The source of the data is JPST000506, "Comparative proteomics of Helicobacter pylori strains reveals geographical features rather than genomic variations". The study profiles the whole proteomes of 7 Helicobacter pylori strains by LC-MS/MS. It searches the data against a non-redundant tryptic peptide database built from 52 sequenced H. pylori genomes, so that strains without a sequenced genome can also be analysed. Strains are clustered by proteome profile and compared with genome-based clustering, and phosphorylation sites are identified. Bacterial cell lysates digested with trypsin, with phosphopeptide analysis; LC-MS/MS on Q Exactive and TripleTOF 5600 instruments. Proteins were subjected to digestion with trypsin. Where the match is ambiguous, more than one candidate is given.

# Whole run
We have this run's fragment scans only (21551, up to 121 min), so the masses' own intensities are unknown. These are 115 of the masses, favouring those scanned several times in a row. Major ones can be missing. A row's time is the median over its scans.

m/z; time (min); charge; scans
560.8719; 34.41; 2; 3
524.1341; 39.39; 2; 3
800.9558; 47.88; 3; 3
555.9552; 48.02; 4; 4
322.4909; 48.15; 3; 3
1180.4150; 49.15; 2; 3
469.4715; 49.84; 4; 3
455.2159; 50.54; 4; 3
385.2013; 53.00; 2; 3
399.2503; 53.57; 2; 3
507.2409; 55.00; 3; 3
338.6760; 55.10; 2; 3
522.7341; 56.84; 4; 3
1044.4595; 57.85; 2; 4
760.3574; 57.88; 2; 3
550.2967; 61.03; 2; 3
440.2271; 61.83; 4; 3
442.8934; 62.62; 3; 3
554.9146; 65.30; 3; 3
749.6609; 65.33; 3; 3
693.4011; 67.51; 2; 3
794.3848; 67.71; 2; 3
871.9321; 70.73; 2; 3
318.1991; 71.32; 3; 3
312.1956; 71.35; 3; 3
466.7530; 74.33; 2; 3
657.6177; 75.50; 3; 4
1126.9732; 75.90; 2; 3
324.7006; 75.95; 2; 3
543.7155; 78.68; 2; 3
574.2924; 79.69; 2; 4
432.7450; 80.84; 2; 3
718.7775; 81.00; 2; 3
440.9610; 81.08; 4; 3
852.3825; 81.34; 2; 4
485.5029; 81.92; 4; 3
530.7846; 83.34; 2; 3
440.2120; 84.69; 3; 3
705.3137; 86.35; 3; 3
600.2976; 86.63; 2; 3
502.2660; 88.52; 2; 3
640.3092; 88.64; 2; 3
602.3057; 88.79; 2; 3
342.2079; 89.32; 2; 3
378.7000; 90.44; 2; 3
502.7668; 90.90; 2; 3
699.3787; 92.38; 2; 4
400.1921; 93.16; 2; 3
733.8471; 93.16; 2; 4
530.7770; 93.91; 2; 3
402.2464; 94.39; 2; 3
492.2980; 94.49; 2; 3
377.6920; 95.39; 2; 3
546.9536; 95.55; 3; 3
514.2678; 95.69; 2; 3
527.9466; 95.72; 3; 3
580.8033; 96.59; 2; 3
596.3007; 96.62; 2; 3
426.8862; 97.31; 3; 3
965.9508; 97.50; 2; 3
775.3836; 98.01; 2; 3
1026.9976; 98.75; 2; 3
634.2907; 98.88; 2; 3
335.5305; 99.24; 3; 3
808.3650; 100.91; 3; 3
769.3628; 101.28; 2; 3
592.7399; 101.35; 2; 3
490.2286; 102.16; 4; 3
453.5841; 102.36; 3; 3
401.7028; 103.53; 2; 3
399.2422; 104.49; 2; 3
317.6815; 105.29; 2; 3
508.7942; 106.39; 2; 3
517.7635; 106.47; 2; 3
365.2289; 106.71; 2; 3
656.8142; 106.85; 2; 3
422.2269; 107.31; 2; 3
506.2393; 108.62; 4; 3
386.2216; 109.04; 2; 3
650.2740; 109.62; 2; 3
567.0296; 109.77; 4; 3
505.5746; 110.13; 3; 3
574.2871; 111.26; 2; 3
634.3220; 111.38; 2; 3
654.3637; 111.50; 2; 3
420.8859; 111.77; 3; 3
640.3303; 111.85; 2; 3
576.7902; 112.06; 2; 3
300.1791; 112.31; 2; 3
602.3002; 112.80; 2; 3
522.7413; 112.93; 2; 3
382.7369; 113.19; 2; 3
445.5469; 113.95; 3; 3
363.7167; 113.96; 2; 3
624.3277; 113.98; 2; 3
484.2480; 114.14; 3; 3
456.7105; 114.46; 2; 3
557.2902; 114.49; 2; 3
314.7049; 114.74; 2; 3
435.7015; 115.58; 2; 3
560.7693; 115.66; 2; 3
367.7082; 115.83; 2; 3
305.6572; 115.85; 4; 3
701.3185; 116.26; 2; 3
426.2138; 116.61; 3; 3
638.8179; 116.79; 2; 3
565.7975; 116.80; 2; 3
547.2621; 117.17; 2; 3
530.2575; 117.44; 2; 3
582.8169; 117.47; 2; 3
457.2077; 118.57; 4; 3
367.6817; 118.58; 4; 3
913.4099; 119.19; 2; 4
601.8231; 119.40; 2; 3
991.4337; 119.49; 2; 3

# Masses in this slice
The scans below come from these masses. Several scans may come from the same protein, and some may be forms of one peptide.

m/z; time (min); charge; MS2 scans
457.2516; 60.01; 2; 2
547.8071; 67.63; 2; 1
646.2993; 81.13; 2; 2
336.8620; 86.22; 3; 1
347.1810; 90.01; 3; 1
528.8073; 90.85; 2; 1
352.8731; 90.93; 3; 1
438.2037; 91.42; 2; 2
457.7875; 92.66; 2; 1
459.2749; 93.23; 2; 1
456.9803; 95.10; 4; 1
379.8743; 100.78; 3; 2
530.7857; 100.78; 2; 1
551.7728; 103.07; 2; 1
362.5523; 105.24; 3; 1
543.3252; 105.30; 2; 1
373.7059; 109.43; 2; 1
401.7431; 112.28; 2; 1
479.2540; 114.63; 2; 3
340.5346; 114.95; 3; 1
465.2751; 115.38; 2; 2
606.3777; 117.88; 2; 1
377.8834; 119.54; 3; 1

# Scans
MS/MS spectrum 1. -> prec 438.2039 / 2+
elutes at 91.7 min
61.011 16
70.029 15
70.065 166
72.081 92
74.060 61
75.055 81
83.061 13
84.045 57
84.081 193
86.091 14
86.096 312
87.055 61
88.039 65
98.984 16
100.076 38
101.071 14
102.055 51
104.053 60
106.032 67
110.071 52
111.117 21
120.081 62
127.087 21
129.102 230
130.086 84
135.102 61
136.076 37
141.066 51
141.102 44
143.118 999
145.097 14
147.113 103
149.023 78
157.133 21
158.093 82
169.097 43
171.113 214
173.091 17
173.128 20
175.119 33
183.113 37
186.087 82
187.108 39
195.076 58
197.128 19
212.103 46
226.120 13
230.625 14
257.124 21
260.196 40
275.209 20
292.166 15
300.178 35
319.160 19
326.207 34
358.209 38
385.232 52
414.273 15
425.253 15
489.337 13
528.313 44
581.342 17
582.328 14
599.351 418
Putative peptide: unassigned

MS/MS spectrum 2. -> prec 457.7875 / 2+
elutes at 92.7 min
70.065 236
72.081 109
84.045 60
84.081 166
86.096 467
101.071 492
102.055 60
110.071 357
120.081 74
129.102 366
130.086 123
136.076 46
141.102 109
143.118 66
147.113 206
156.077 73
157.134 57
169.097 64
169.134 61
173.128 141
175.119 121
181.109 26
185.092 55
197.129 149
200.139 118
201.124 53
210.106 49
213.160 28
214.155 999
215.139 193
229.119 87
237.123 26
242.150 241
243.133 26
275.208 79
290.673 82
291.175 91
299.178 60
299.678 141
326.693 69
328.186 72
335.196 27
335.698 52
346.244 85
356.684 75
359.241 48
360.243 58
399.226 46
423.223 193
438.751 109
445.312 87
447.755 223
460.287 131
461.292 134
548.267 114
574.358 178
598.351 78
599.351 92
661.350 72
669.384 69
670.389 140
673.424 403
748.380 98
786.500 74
Putative peptide: [Carbamidomethyl]-ALVEVAKK (prob. 0.85); or something else (prob. 0.15)
Marked peaks:
V immonium	72.081
E-H2O immonium	84.045
K-NH3 immonium	84.081
L/I immonium	86.096
a1	101.071
E immonium	102.055
y1-H2O	129.102
y1-NH3	130.086
y1	147.113
AK internal	200.139
VE-CO internal	201.124
LV internal	213.160
a2	214.155
VE internal	229.119
b2	242.150
y2	275.208
VEV internal	328.186
y3	346.244
VEVA internal	399.226
y4	445.312
y5	574.358
y6	673.424
y7	786.500

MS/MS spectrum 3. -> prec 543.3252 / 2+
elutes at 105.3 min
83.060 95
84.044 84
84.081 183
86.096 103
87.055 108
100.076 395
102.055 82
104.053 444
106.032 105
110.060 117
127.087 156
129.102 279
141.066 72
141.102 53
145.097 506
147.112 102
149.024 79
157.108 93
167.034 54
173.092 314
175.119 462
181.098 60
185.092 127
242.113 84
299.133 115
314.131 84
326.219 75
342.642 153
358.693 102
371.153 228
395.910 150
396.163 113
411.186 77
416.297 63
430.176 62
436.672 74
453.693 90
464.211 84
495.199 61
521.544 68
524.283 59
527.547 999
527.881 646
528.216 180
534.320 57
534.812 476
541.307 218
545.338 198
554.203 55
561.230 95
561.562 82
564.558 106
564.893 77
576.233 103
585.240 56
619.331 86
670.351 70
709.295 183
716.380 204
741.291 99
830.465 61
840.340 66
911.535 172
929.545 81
Putative peptide: RVAVDELKR (prob. 0.98)
Marked peaks:
E-H2O immonium	84.044
K-NH3 immonium	84.081
L/I immonium	86.096
E immonium	102.055
y1-H2O	157.108
y1	175.119
y3	416.297
b5-NH3	524.283
prec-H2O 2+	534.320
prec-NH3 2+	534.812
b5	541.307
y4	545.338
b6	670.351
y7	830.465
b8	911.535
y8	929.545

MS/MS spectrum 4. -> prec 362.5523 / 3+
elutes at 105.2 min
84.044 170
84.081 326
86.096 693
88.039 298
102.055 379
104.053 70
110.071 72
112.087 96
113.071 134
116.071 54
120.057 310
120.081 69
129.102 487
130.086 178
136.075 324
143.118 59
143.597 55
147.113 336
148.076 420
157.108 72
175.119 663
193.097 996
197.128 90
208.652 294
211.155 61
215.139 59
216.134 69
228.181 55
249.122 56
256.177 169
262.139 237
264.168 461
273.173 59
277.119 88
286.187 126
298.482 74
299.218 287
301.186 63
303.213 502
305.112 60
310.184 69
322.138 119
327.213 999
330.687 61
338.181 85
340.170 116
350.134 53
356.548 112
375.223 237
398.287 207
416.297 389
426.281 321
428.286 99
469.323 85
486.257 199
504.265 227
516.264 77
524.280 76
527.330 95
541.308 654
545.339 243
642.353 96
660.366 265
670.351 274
Same neutral mass as scan 3, in a different charge state and at about the same time. The peaks in common include that scan's b5, b6, y1, y3 and y4.
Putative peptide: RVAVDELKR (prob. 0.99)
Marked peaks:
E-H2O immonium	84.044
K-NH3 immonium	84.081
L/I immonium	86.096
D immonium	88.039
E immonium	102.055
R-NH3 immonium	112.087
b2-NH3 2+	120.081
y2-NH3 2+	143.597
y1-H2O	157.108
y1	175.119
y3 2+	208.652
a2	228.181
b2	256.177
y4-H2O 2+	264.168
y4 2+	273.173
y2-NH3	286.187
a3	299.218
y2	303.213
b3-NH3	310.184
b3	327.213
y5 2+	330.687
prec-H2O 3+	356.548
y3-H2O	398.287
y3	416.297
b4	426.281
DELK internal	486.257
b5-NH3	524.280
y4-H2O	527.330
b5	541.308
y4	545.339
y5-H2O	642.353
y5	660.366
b6	670.351

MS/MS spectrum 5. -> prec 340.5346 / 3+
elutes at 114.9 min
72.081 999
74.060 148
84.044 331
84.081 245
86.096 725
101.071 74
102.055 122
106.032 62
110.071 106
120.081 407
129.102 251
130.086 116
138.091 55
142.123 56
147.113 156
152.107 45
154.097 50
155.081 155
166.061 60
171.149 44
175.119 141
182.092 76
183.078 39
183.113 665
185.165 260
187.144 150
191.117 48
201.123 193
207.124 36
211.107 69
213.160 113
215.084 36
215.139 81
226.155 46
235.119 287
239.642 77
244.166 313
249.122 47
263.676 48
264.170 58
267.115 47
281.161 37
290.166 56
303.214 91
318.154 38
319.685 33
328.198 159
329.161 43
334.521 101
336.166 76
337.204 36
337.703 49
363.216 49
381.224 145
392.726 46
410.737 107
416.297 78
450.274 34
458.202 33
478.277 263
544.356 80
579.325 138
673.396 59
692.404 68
Putative peptide: EVVLTPHPK (prob. 0.99)
Marked peaks:
V immonium	72.081
y1 2+	74.060
E-H2O immonium	84.044
K-NH3 immonium	84.081
L/I immonium	86.096
a1	102.055
H immonium	110.071
y1-H2O	129.102
y1-NH3	130.086
y1	147.113
VL-CO internal	185.165
LT-CO internal	187.144
y3 2+	191.117
a2	201.123
PH-CO internal	207.124
b2-H2O	211.107
VL internal	213.160
LT internal	215.139
y2-H2O	226.155
PH internal	235.119
y4 2+	239.642
y2	244.166
y5-H2O 2+	281.161
y5 2+	290.166
TPH-H2O internal	318.154
TPH internal	336.166
y6-H2O 2+	337.703
y3-H2O	363.216
y3	381.224
y4	478.277
y5	579.325
y6	692.404

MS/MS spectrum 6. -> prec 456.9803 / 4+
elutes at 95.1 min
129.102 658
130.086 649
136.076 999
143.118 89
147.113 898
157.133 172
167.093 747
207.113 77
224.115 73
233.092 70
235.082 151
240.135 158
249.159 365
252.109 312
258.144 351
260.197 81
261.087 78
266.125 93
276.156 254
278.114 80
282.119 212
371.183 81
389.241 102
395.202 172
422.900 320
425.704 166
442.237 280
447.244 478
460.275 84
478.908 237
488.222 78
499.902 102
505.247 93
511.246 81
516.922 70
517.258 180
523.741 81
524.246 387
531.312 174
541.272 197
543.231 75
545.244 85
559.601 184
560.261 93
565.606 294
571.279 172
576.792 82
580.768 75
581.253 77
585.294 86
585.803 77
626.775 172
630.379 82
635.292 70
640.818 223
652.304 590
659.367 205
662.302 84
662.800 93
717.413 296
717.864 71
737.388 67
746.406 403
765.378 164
Putative peptide: LYNHQATNHSQAALEK (prob. 0.99)
Marked peaks:
y1-H2O	129.102
y1-NH3	130.086
Y immonium	136.076
y1	147.113
NH-CO internal	224.115
a2	249.159
NH internal	252.109
y2-H2O	258.144
HQ internal	266.125
y2	276.156
YN internal	278.114
y3	389.241
y8 2+	442.237
y4	460.275
y13 3+	478.908
y14 3+	516.922
b14 3+	517.258
y5	531.312
y10-NH3 2+	541.272
YNHQ internal	543.231
b15 3+	560.261
y15 3+	571.279
y11-NH3 2+	576.792
y11 2+	585.294
y12-NH3 2+	640.818
y6	659.367
y13 2+	717.864
y7	746.406

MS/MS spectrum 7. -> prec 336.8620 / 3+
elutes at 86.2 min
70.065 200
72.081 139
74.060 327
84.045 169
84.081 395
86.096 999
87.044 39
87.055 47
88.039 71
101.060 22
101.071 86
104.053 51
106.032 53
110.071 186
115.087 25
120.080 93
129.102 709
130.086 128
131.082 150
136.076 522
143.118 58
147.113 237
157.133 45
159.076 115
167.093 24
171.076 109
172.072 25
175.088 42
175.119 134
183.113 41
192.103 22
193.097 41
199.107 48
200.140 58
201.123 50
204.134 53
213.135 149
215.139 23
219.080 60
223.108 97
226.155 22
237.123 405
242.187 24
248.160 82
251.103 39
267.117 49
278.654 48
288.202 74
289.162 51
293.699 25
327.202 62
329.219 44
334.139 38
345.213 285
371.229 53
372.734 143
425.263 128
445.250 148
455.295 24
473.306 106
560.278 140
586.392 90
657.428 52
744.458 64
Putative peptide: TYSAIKPTK (prob. 0.99)
Marked peaks:
P immonium	70.065
y1 2+	74.060
K-NH3 immonium	84.081
L/I immonium	86.096
y1-H2O	129.102
y1-NH3	130.086
SA-CO internal	131.082
Y immonium	136.076
y1	147.113
SA internal	159.076
PT internal	199.107
YS-CO internal	223.108
KP internal	226.155
a2	237.123
IK internal	242.187
y2	248.160
YS internal	251.103
y5 2+	293.699
y3-H2O	327.202
y6 2+	329.219
b3-H2O	334.139
y3	345.213
y7 2+	372.734
y4-H2O	455.295
y4	473.306
y5	586.392
y6	657.428
y7	744.458

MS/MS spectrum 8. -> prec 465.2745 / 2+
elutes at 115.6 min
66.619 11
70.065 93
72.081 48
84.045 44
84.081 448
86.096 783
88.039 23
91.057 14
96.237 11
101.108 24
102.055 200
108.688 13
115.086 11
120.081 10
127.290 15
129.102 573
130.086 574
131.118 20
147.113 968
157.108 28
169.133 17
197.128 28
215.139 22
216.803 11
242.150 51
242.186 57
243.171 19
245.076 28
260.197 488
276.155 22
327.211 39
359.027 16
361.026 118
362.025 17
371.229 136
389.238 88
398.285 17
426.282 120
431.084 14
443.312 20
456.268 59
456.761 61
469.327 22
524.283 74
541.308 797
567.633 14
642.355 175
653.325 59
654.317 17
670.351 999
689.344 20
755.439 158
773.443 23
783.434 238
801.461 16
Relative to scan 4, this peptide measures about 156.10 Da lighter. Shared peaks include scan 4's b3, b4, b5 and b6. Moved by the same mass: that scan's y2 to 147.113 (y1 here), y3 to 260.197 (y2 here), y4 to 389.238 (y3 here).
Putative peptide: RVAVDELK (prob. 0.99)
Marked peaks:
V immonium	72.081
E-H2O immonium	84.045
K-NH3 immonium	84.081
L/I immonium	86.096
D immonium	88.039
K immonium	101.108
E immonium	102.055
y1-H2O	129.102
y1-NH3	130.086
y1	147.113
y2-H2O	242.186
y2-NH3	243.171
DE internal	245.076
y2	260.197
b3	327.211
y3-H2O	371.229
y3	389.238
a4	398.285
b4	426.282
prec-H2O 2+	456.268
prec-NH3 2+	456.761
b5-NH3	524.283
b5	541.308
a6	642.355
b6-NH3	653.325
b6	670.351
a7	755.439
y7	773.443
b7	783.434

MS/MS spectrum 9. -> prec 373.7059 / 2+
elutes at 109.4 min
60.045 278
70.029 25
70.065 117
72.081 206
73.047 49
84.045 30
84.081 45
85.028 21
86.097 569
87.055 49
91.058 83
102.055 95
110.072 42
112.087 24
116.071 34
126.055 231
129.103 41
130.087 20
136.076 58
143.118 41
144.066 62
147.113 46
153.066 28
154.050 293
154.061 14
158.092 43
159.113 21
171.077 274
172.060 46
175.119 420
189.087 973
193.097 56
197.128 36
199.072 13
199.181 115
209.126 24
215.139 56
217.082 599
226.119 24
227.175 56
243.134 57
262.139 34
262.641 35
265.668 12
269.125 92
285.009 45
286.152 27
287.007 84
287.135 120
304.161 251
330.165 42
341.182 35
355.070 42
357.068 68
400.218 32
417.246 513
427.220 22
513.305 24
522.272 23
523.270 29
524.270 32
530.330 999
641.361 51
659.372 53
Putative peptide: unidentified

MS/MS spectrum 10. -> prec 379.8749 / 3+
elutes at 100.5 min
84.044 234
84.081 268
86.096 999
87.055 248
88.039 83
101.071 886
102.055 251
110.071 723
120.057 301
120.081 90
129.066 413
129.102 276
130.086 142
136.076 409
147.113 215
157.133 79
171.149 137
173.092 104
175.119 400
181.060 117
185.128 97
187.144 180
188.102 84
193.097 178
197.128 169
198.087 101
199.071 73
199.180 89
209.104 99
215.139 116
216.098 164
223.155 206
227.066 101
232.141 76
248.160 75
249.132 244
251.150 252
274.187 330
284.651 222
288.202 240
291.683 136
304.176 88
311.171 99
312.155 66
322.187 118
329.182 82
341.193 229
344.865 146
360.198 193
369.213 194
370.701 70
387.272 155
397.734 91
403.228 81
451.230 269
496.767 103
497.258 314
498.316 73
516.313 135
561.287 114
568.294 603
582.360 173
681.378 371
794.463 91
Putative peptide: GANTLIAHQGR (prob. 0.99)
Marked peaks:
Q-NH3 immonium	84.044
L/I immonium	86.096
N immonium	87.055
a2	101.071
H immonium	110.071
b2	129.066
IA-CO internal	157.133
y1	175.119
IA internal	185.128
TL-CO internal	187.144
NT-CO internal	188.102
TL-H2O internal	197.128
NT-H2O internal	198.087
AH internal	209.104
TL internal	215.139
NT internal	216.098
y2	232.141
y4 2+	249.132
y5 2+	284.651
NTL-H2O internal	311.171
IAH internal	322.187
NTL internal	329.182
y6 2+	341.193
y3	360.198
y7 2+	397.734
y9-NH3 2+	496.767
y4	497.258
y5	568.294
y6	681.378
y7	794.463

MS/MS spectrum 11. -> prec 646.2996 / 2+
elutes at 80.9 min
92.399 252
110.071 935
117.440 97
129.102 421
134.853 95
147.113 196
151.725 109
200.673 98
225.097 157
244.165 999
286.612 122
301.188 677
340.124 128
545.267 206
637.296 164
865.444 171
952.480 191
Putative peptide: DSHSYTQQTPK (prob. 0.99)
Marked peaks:
H immonium	110.071
y1-H2O	129.102
y1	147.113
SH internal	225.097
y2	244.165
b5-H2O 2+	286.612
b3	340.124
y9 2+	545.267
prec-H2O 2+	637.296
y7	865.444
y8	952.480

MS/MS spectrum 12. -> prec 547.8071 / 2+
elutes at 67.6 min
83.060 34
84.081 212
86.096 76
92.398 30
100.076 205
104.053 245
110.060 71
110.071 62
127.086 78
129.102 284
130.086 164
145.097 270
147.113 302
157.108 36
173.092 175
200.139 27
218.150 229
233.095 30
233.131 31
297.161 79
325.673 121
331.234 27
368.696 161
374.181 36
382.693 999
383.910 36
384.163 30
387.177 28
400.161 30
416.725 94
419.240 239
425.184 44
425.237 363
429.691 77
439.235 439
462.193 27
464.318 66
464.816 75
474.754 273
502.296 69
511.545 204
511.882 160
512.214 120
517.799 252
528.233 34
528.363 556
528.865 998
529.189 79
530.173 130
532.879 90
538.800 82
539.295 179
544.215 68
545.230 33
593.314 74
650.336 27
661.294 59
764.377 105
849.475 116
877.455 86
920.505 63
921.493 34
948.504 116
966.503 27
Putative peptide: RELGHGNLAK (prob. 0.95)
Marked peaks:
K-NH3 immonium	84.081
L/I immonium	86.096
H immonium	110.071
y1-H2O	129.102
y1-NH3	130.086
y1	147.113
y2-H2O	200.139
y2	218.150
b5 2+	297.161
b6 2+	325.673
y3	331.234
b7-NH3 2+	374.181
b7 2+	382.693
b8 2+	439.235
b9 2+	474.754
y5	502.296
prec-H2O 2+	538.800
prec-NH3 2+	539.295
b5	593.314
b6	650.336
b7	764.377
b8	877.455
a9	920.505
b9	948.504

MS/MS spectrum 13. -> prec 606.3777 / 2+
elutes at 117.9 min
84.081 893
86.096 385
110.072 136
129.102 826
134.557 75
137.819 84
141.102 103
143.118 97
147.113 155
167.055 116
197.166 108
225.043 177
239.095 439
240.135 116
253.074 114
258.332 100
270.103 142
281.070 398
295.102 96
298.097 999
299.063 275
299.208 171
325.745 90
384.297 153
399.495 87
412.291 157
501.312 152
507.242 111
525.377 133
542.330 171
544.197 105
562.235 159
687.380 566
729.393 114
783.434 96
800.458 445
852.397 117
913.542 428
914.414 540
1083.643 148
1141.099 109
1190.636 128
Putative peptide: KGILIGETRPK (prob. 0.99)
Marked peaks:
K-NH3 immonium	84.081
L/I immonium	86.096
y1-H2O	129.102
y1	147.113
b3	299.208
a4	384.297
b4	412.291
y4	501.312
b5	525.377
y10 2+	542.330
y6	687.380
y7-NH3	783.434
y7	800.458
y8	913.542
y10	1083.643

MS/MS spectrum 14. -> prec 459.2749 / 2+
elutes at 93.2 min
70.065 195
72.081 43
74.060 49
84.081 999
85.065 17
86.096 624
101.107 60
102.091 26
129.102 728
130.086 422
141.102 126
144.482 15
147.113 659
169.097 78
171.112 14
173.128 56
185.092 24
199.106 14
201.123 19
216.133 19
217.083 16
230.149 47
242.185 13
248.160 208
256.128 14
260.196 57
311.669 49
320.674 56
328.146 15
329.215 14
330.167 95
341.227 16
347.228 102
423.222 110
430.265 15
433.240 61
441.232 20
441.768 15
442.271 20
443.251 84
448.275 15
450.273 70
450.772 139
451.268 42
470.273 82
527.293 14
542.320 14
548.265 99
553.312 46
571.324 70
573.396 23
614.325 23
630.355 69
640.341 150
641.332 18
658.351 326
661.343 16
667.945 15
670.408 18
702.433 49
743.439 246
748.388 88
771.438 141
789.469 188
Putative peptide: RALETSIK (prob. 0.98)
Marked peaks:
T immonium	74.060
K-NH3 immonium	84.081
L/I immonium	86.096
K immonium	101.107
y1-H2O	129.102
y1-NH3	130.086
y1	147.113
SI-CO internal	173.128
SI internal	201.123
y2-H2O	242.185
y2	260.196
b6-H2O 2+	320.674
y3-H2O	329.215
b3	341.227
y3	347.228
y4-H2O	430.265
y4	448.275
prec-H2O 2+	450.273
b4	470.273
b5-H2O	553.312
b5	571.324
a6	630.355
b6-H2O	640.341
b6-NH3	641.332
b6	658.351
y7-H2O	743.439
b7	771.438

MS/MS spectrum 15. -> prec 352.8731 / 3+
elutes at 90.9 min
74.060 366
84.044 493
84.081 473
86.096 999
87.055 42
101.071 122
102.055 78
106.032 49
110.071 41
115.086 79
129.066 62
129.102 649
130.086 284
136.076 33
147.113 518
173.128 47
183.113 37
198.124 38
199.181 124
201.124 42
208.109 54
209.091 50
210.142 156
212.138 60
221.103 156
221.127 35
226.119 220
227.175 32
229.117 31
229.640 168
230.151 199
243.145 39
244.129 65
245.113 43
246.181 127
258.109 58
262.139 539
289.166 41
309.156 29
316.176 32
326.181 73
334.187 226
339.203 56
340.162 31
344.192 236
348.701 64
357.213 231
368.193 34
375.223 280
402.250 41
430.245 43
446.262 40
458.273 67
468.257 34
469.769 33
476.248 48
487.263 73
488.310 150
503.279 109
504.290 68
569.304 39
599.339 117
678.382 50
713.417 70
Putative peptide: TKNPQLIDK (prob. 0.99)
Marked peaks:
y1 2+	74.060
Q-NH3 immonium	84.044
K-NH3 immonium	84.081
L/I immonium	86.096
N immonium	87.055
Q immonium	101.071
y1-H2O	129.102
y1-NH3	130.086
y1	147.113
PQ-CO internal	198.124
LI-CO internal	199.181
ID-CO internal	201.124
b2-H2O	212.138
b4 2+	221.127
PQ internal	226.119
LI internal	227.175
ID internal	229.117
b2	230.151
KN internal	243.145
y2-H2O	244.129
y2-NH3	245.113
y2	262.139
b3-H2O	326.181
PQL internal	339.203
NPQ internal	340.162
b3	344.192
y6-NH3 2+	348.701
y6 2+	357.213
y3	375.223
KNPQ internal	468.257
y8-NH3 2+	469.769
y4	488.310
b5	569.304
y5-NH3	599.339
y6	713.417

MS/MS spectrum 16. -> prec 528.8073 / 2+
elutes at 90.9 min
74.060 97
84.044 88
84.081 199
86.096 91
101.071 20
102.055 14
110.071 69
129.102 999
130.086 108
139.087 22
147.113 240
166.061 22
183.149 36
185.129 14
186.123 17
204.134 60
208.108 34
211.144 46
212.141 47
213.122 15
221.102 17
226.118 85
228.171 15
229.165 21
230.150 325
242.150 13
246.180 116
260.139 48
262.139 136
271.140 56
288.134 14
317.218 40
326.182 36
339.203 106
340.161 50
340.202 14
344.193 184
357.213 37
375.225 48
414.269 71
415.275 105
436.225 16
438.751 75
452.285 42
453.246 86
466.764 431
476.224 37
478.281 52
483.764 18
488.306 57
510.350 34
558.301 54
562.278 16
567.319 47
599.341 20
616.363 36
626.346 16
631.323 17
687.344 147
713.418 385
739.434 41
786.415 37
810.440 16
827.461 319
Same neutral mass as scan 15, in a different charge state and at about the same time. Recurring here: that scan's b2, b3, y1, y2, y3, y4, y6 and y6 2+.
Putative peptide: TKNPQLIDK (prob. 0.99)
Marked peaks:
a1	74.060
Q-NH3 immonium	84.044
K-NH3 immonium	84.081
L/I immonium	86.096
Q immonium	101.071
y1-H2O	129.102
y1-NH3	130.086
y1	147.113
b2-H2O	212.141
b2-NH3	213.122
b2	230.150
y2	262.139
b3-H2O	326.182
PQL internal	339.203
NPQ internal	340.161
b3	344.193
y6 2+	357.213
y3	375.225
PQLI internal	452.285
NPQL internal	453.246
y8 2+	478.281
y4	488.306
y5-NH3	599.341
y5	616.363
y6	713.418
y7-NH3	810.440
y7	827.461

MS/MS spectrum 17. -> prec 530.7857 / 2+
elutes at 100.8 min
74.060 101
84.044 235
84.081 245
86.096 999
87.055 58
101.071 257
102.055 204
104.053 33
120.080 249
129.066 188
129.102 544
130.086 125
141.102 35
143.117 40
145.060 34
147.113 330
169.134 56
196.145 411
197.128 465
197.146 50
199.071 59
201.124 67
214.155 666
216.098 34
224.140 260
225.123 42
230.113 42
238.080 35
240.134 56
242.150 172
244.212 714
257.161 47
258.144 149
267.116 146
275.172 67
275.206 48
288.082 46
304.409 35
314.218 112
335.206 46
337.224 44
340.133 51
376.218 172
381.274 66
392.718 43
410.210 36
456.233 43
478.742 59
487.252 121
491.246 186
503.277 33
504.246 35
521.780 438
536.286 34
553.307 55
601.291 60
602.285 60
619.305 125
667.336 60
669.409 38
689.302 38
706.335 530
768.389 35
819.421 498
Putative peptide: QILSQDTQK (prob. 0.99)
Marked peaks:
T immonium	74.060
Q-NH3 immonium	84.044
K-NH3 immonium	84.081
L/I immonium	86.096
a1	101.071
y1-H2O	129.102
y1-NH3	130.086
y1	147.113
LS internal	201.124
a2	214.155
SQ internal	216.098
b2-H2O	224.140
b2-NH3	225.123
TQ internal	230.113
b2	242.150
y2-H2O	257.161
y2-NH3	258.144
y2	275.172
b3-H2O	337.224
y3	376.218
y7 2+	410.210
y4	491.246
prec-H2O 2+	521.780
y5-H2O	601.291
y5	619.305
b6-H2O	667.336
y6	706.335
b7-H2O	768.389
y7	819.421

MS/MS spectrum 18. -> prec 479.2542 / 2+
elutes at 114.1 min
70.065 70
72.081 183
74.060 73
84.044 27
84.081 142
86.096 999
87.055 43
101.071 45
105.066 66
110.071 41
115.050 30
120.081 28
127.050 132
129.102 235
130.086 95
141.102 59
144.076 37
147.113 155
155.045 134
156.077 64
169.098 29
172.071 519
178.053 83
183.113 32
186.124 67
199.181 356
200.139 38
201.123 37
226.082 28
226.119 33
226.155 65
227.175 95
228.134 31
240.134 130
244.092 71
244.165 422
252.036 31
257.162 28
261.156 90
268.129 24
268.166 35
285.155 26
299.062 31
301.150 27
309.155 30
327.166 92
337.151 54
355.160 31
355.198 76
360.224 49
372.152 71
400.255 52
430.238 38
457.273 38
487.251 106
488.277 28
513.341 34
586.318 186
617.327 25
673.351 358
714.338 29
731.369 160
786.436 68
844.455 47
Putative peptide: GNLSVNEPK (prob. 0.99)
Marked peaks:
P immonium	70.065
V immonium	72.081
E-H2O immonium	84.044
K-NH3 immonium	84.081
L/I immonium	86.096
N immonium	87.055
y1-H2O	129.102
y1-NH3	130.086
a2	144.076
y1	147.113
b2-NH3	155.045
b2	172.071
LS-H2O internal	183.113
NL-CO internal	200.139
LS internal	201.123
NE-H2O internal	226.082
y2-H2O	226.155
NL internal	228.134
NE internal	244.092
y2	244.165
a3	257.162
b3-NH3	268.129
b3	285.155
SVN internal	301.150
b4-NH3	355.160
y3-H2O	355.198
y4	487.251
y5	586.318
y6	673.351
b7	714.338
y7	786.436

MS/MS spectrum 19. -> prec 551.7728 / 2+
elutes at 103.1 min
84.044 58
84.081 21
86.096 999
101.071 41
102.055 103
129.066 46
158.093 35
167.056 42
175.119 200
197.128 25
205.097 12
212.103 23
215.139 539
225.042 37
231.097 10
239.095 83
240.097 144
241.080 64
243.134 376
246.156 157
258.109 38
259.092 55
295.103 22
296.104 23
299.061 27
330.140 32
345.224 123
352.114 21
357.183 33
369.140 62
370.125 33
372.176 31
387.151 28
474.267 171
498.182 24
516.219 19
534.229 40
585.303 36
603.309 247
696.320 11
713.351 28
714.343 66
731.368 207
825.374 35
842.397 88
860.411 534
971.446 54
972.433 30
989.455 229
Putative peptide: IEEQEEVAR (prob. 0.99)
Marked peaks:
E-H2O immonium	84.044
L/I immonium	86.096
Q immonium	101.071
E immonium	102.055
y1-NH3	158.093
y1	175.119
a2	215.139
EE-CO internal	231.097
EQ-H2O internal	240.097
EE-H2O internal	241.080
b2	243.134
y2	246.156
EQ internal	258.109
EE internal	259.092
y3	345.224
y6-H2O 2+	357.183
EEQ-H2O internal	369.140
b3	372.176
EEQ internal	387.151
y4	474.267
y5-H2O	585.303
y5	603.309
y6-H2O	713.351
y6-NH3	714.343
y6	731.368
y7-H2O	842.397
y7	860.411
y8-H2O	971.446
y8-NH3	972.433
y8	989.455

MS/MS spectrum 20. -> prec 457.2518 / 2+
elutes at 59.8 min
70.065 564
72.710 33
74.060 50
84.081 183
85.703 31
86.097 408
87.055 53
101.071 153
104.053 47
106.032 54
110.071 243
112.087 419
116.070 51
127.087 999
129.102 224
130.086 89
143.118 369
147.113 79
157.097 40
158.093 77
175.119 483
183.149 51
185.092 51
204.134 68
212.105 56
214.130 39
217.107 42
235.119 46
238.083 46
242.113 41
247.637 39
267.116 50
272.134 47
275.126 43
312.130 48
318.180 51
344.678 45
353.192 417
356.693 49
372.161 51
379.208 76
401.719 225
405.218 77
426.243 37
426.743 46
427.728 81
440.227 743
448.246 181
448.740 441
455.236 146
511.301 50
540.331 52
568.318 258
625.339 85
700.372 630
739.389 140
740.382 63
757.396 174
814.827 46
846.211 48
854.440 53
Putative peptide: [Carbamidomethyl]-RPGSIGNR (prob. 0.45); or something else (prob. 0.55)
Marked peaks:
P immonium	70.065
L/I immonium	86.097
N immonium	87.055
R-NH3 immonium	112.087
y1-NH3	158.093
y1	175.119
b1	214.130
PGS internal	242.113
y2-NH3	272.134
prec-H2O 2+	448.246
prec-NH3 2+	448.740
b4	455.236
b5	568.318
b6	625.339
y7	700.372
b7	739.389

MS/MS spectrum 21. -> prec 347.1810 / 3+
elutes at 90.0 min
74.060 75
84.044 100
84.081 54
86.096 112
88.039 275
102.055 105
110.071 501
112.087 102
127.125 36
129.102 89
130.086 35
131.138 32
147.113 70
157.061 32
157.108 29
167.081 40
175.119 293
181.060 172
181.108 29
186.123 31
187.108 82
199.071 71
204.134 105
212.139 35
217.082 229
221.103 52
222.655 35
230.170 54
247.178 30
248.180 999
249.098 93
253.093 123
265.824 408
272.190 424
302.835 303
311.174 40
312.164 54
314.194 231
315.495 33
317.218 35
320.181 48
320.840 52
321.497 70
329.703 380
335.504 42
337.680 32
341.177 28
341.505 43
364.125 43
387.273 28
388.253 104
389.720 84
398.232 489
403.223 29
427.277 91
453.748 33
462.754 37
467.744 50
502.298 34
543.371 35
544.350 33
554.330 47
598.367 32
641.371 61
Putative peptide: DEHDVLRR (prob. 0.99)
Marked peaks:
E-H2O immonium	84.044
L/I immonium	86.096
a1	88.039
E immonium	102.055
H immonium	110.071
R-NH3 immonium	112.087
y1-H2O	157.108
y1	175.119
a2	217.082
y3 2+	222.655
HD internal	253.093
y6 3+	265.824
y4 2+	272.190
y2-NH3	314.194
y5 2+	329.703
prec-H2O 3+	341.177
prec-NH3 3+	341.505
b3-H2O	364.125
y6-NH3 2+	389.720
y6 2+	398.232
y3-NH3	427.277
y7-H2O 2+	453.748
y7 2+	462.754
y4	543.371
y5-NH3	641.371

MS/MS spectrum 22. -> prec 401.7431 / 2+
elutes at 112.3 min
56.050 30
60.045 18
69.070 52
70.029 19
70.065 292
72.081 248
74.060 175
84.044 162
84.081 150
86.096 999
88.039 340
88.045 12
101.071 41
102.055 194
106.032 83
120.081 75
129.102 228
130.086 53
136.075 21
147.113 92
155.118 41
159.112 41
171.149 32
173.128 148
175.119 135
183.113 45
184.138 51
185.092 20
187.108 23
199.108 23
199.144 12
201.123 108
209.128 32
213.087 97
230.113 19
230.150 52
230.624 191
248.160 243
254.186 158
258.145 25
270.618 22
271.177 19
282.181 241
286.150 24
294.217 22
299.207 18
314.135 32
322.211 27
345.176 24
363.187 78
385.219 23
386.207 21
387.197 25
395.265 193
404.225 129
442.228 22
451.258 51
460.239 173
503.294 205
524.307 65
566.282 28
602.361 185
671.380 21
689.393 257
Putative peptide: ISVVTQR (prob. 0.98)
Marked peaks:
S immonium	60.045
V immonium	72.081
T immonium	74.060
Q-NH3 immonium	84.044
L/I immonium	86.096
Q immonium	101.071
SV-CO internal	159.112
VV-CO internal	171.149
a2	173.128
y1	175.119
b2-H2O	183.113
SV internal	187.108
VV internal	199.144
b2	201.123
TQ internal	230.113
b3-H2O	282.181
y2-NH3	286.150
y3-NH3	387.197
y3	404.225
y4	503.294
y5	602.361
y6-H2O	671.380
y6	689.393

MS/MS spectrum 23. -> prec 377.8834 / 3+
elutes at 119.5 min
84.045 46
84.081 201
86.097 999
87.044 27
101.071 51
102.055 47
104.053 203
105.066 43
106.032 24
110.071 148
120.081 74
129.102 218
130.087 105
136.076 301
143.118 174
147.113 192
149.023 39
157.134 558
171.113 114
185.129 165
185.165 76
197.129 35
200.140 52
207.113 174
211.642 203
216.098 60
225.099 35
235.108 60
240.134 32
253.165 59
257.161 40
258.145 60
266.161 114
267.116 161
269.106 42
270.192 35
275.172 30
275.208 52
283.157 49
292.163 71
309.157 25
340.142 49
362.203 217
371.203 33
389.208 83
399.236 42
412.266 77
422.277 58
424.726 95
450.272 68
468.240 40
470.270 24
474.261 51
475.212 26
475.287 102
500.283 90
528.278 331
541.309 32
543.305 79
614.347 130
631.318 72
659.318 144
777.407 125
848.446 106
Putative peptide: ALVAYAMHKK (prob. 0.99)
Marked peaks:
K-NH3 immonium	84.081
L/I immonium	86.097
M immonium	104.053
H immonium	110.071
y1-H2O	129.102
y1-NH3	130.087
Y immonium	136.076
VA-CO internal	143.118
y1	147.113
a2	157.134
VA internal	171.113
b2	185.129
AY-CO internal	207.113
AY internal	235.108
HK internal	266.161
MH internal	269.106
y2	275.208
AMH internal	340.142
y6 2+	389.208
y3	412.266
y7 2+	424.726
AMHK internal	468.240
y8 2+	474.261
b5-H2O	500.283
y4	543.305
y5	614.347
y6	777.407
y7	848.446

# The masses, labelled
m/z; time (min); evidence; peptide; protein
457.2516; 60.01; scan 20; [Carbamidomethyl]-RPGSIGNR (only a guess); rplC, if the peptide is right
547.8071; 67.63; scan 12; RELGHGNLAK; pnp
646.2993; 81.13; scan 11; DSHSYTQQTPK; Prokaryotic metallothionein family protein (A0A7K1NYS0)
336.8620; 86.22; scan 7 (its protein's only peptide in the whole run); TYSAIKPTK; M23 family metallopeptidase (A0AAW8XGP6) (rests on one peptide)
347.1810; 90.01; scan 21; DEHDVLRR; Ribbon-helix-helix domain-containing protein (A0A0B2DP82)
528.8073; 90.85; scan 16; TKNPQLIDK; ccoP
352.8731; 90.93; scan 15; TKNPQLIDK; ccoP
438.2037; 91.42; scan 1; unknown; -
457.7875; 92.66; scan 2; [Carbamidomethyl]-ALVEVAKK; ileS
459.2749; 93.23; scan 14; RALETSIK; pnp
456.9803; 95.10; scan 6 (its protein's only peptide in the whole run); LYNHQATNHSQAALEK; DNA (cytosine-5-)-methyltransferase (E5LAN1) (rests on one peptide)
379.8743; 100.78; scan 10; GANTLIAHQGR; a variant or close relative of nnr
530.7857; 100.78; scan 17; QILSQDTQK; LapA family protein (A0A438Y0N8)
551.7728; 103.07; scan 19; IEEQEEVAR; dnaE
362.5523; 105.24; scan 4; RVAVDELKR; Ribbon-helix-helix domain-containing protein (A0A0B2DP82)
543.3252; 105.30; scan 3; RVAVDELKR; Ribbon-helix-helix domain-containing protein (A0A0B2DP82)
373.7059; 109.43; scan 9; unknown; -
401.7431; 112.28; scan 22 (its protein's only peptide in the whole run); ISVVTQR; ABC transporter permease (A0ABD6QX55) (rests on one peptide)
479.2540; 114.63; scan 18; GNLSVNEPK; ileS
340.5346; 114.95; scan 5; EVVLTPHPK; a variant or close relative of nnr
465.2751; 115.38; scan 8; RVAVDELK; Ribbon-helix-helix domain-containing protein (A0A0B2DP82)
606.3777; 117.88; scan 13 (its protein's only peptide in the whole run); KGILIGETRPK; Polymer-forming cytoskeletal protein (A0AAE7P5L3) (rests on one peptide)
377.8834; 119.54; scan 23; ALVAYAMHKK; rplC

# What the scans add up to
- Scans 2 and 18: 2 peptides of Isoleucine--tRNA ligase (ileS, P56456). These scans cover residues 19-27 and 169-176 of its 920 residues.
- Scans 3, 4, 8 and 21: 3 peptides of Ribbon-helix-helix domain-containing protein (C2R72_02080, A0A0B2DP82). These scans cover residues 14-22 and 33-40 of its 81 residues.
- Scans 5 and 10: 2 peptides of Bifunctional NAD(P)H-hydrate repair enzyme Nnr (nnr, P56176) or of its close relatives.
- Scans 12 and 14: 2 peptides of Polyribonucleotide nucleotidyltransferase (pnp, O25812). These scans cover residues 400-417 of its 688 residues.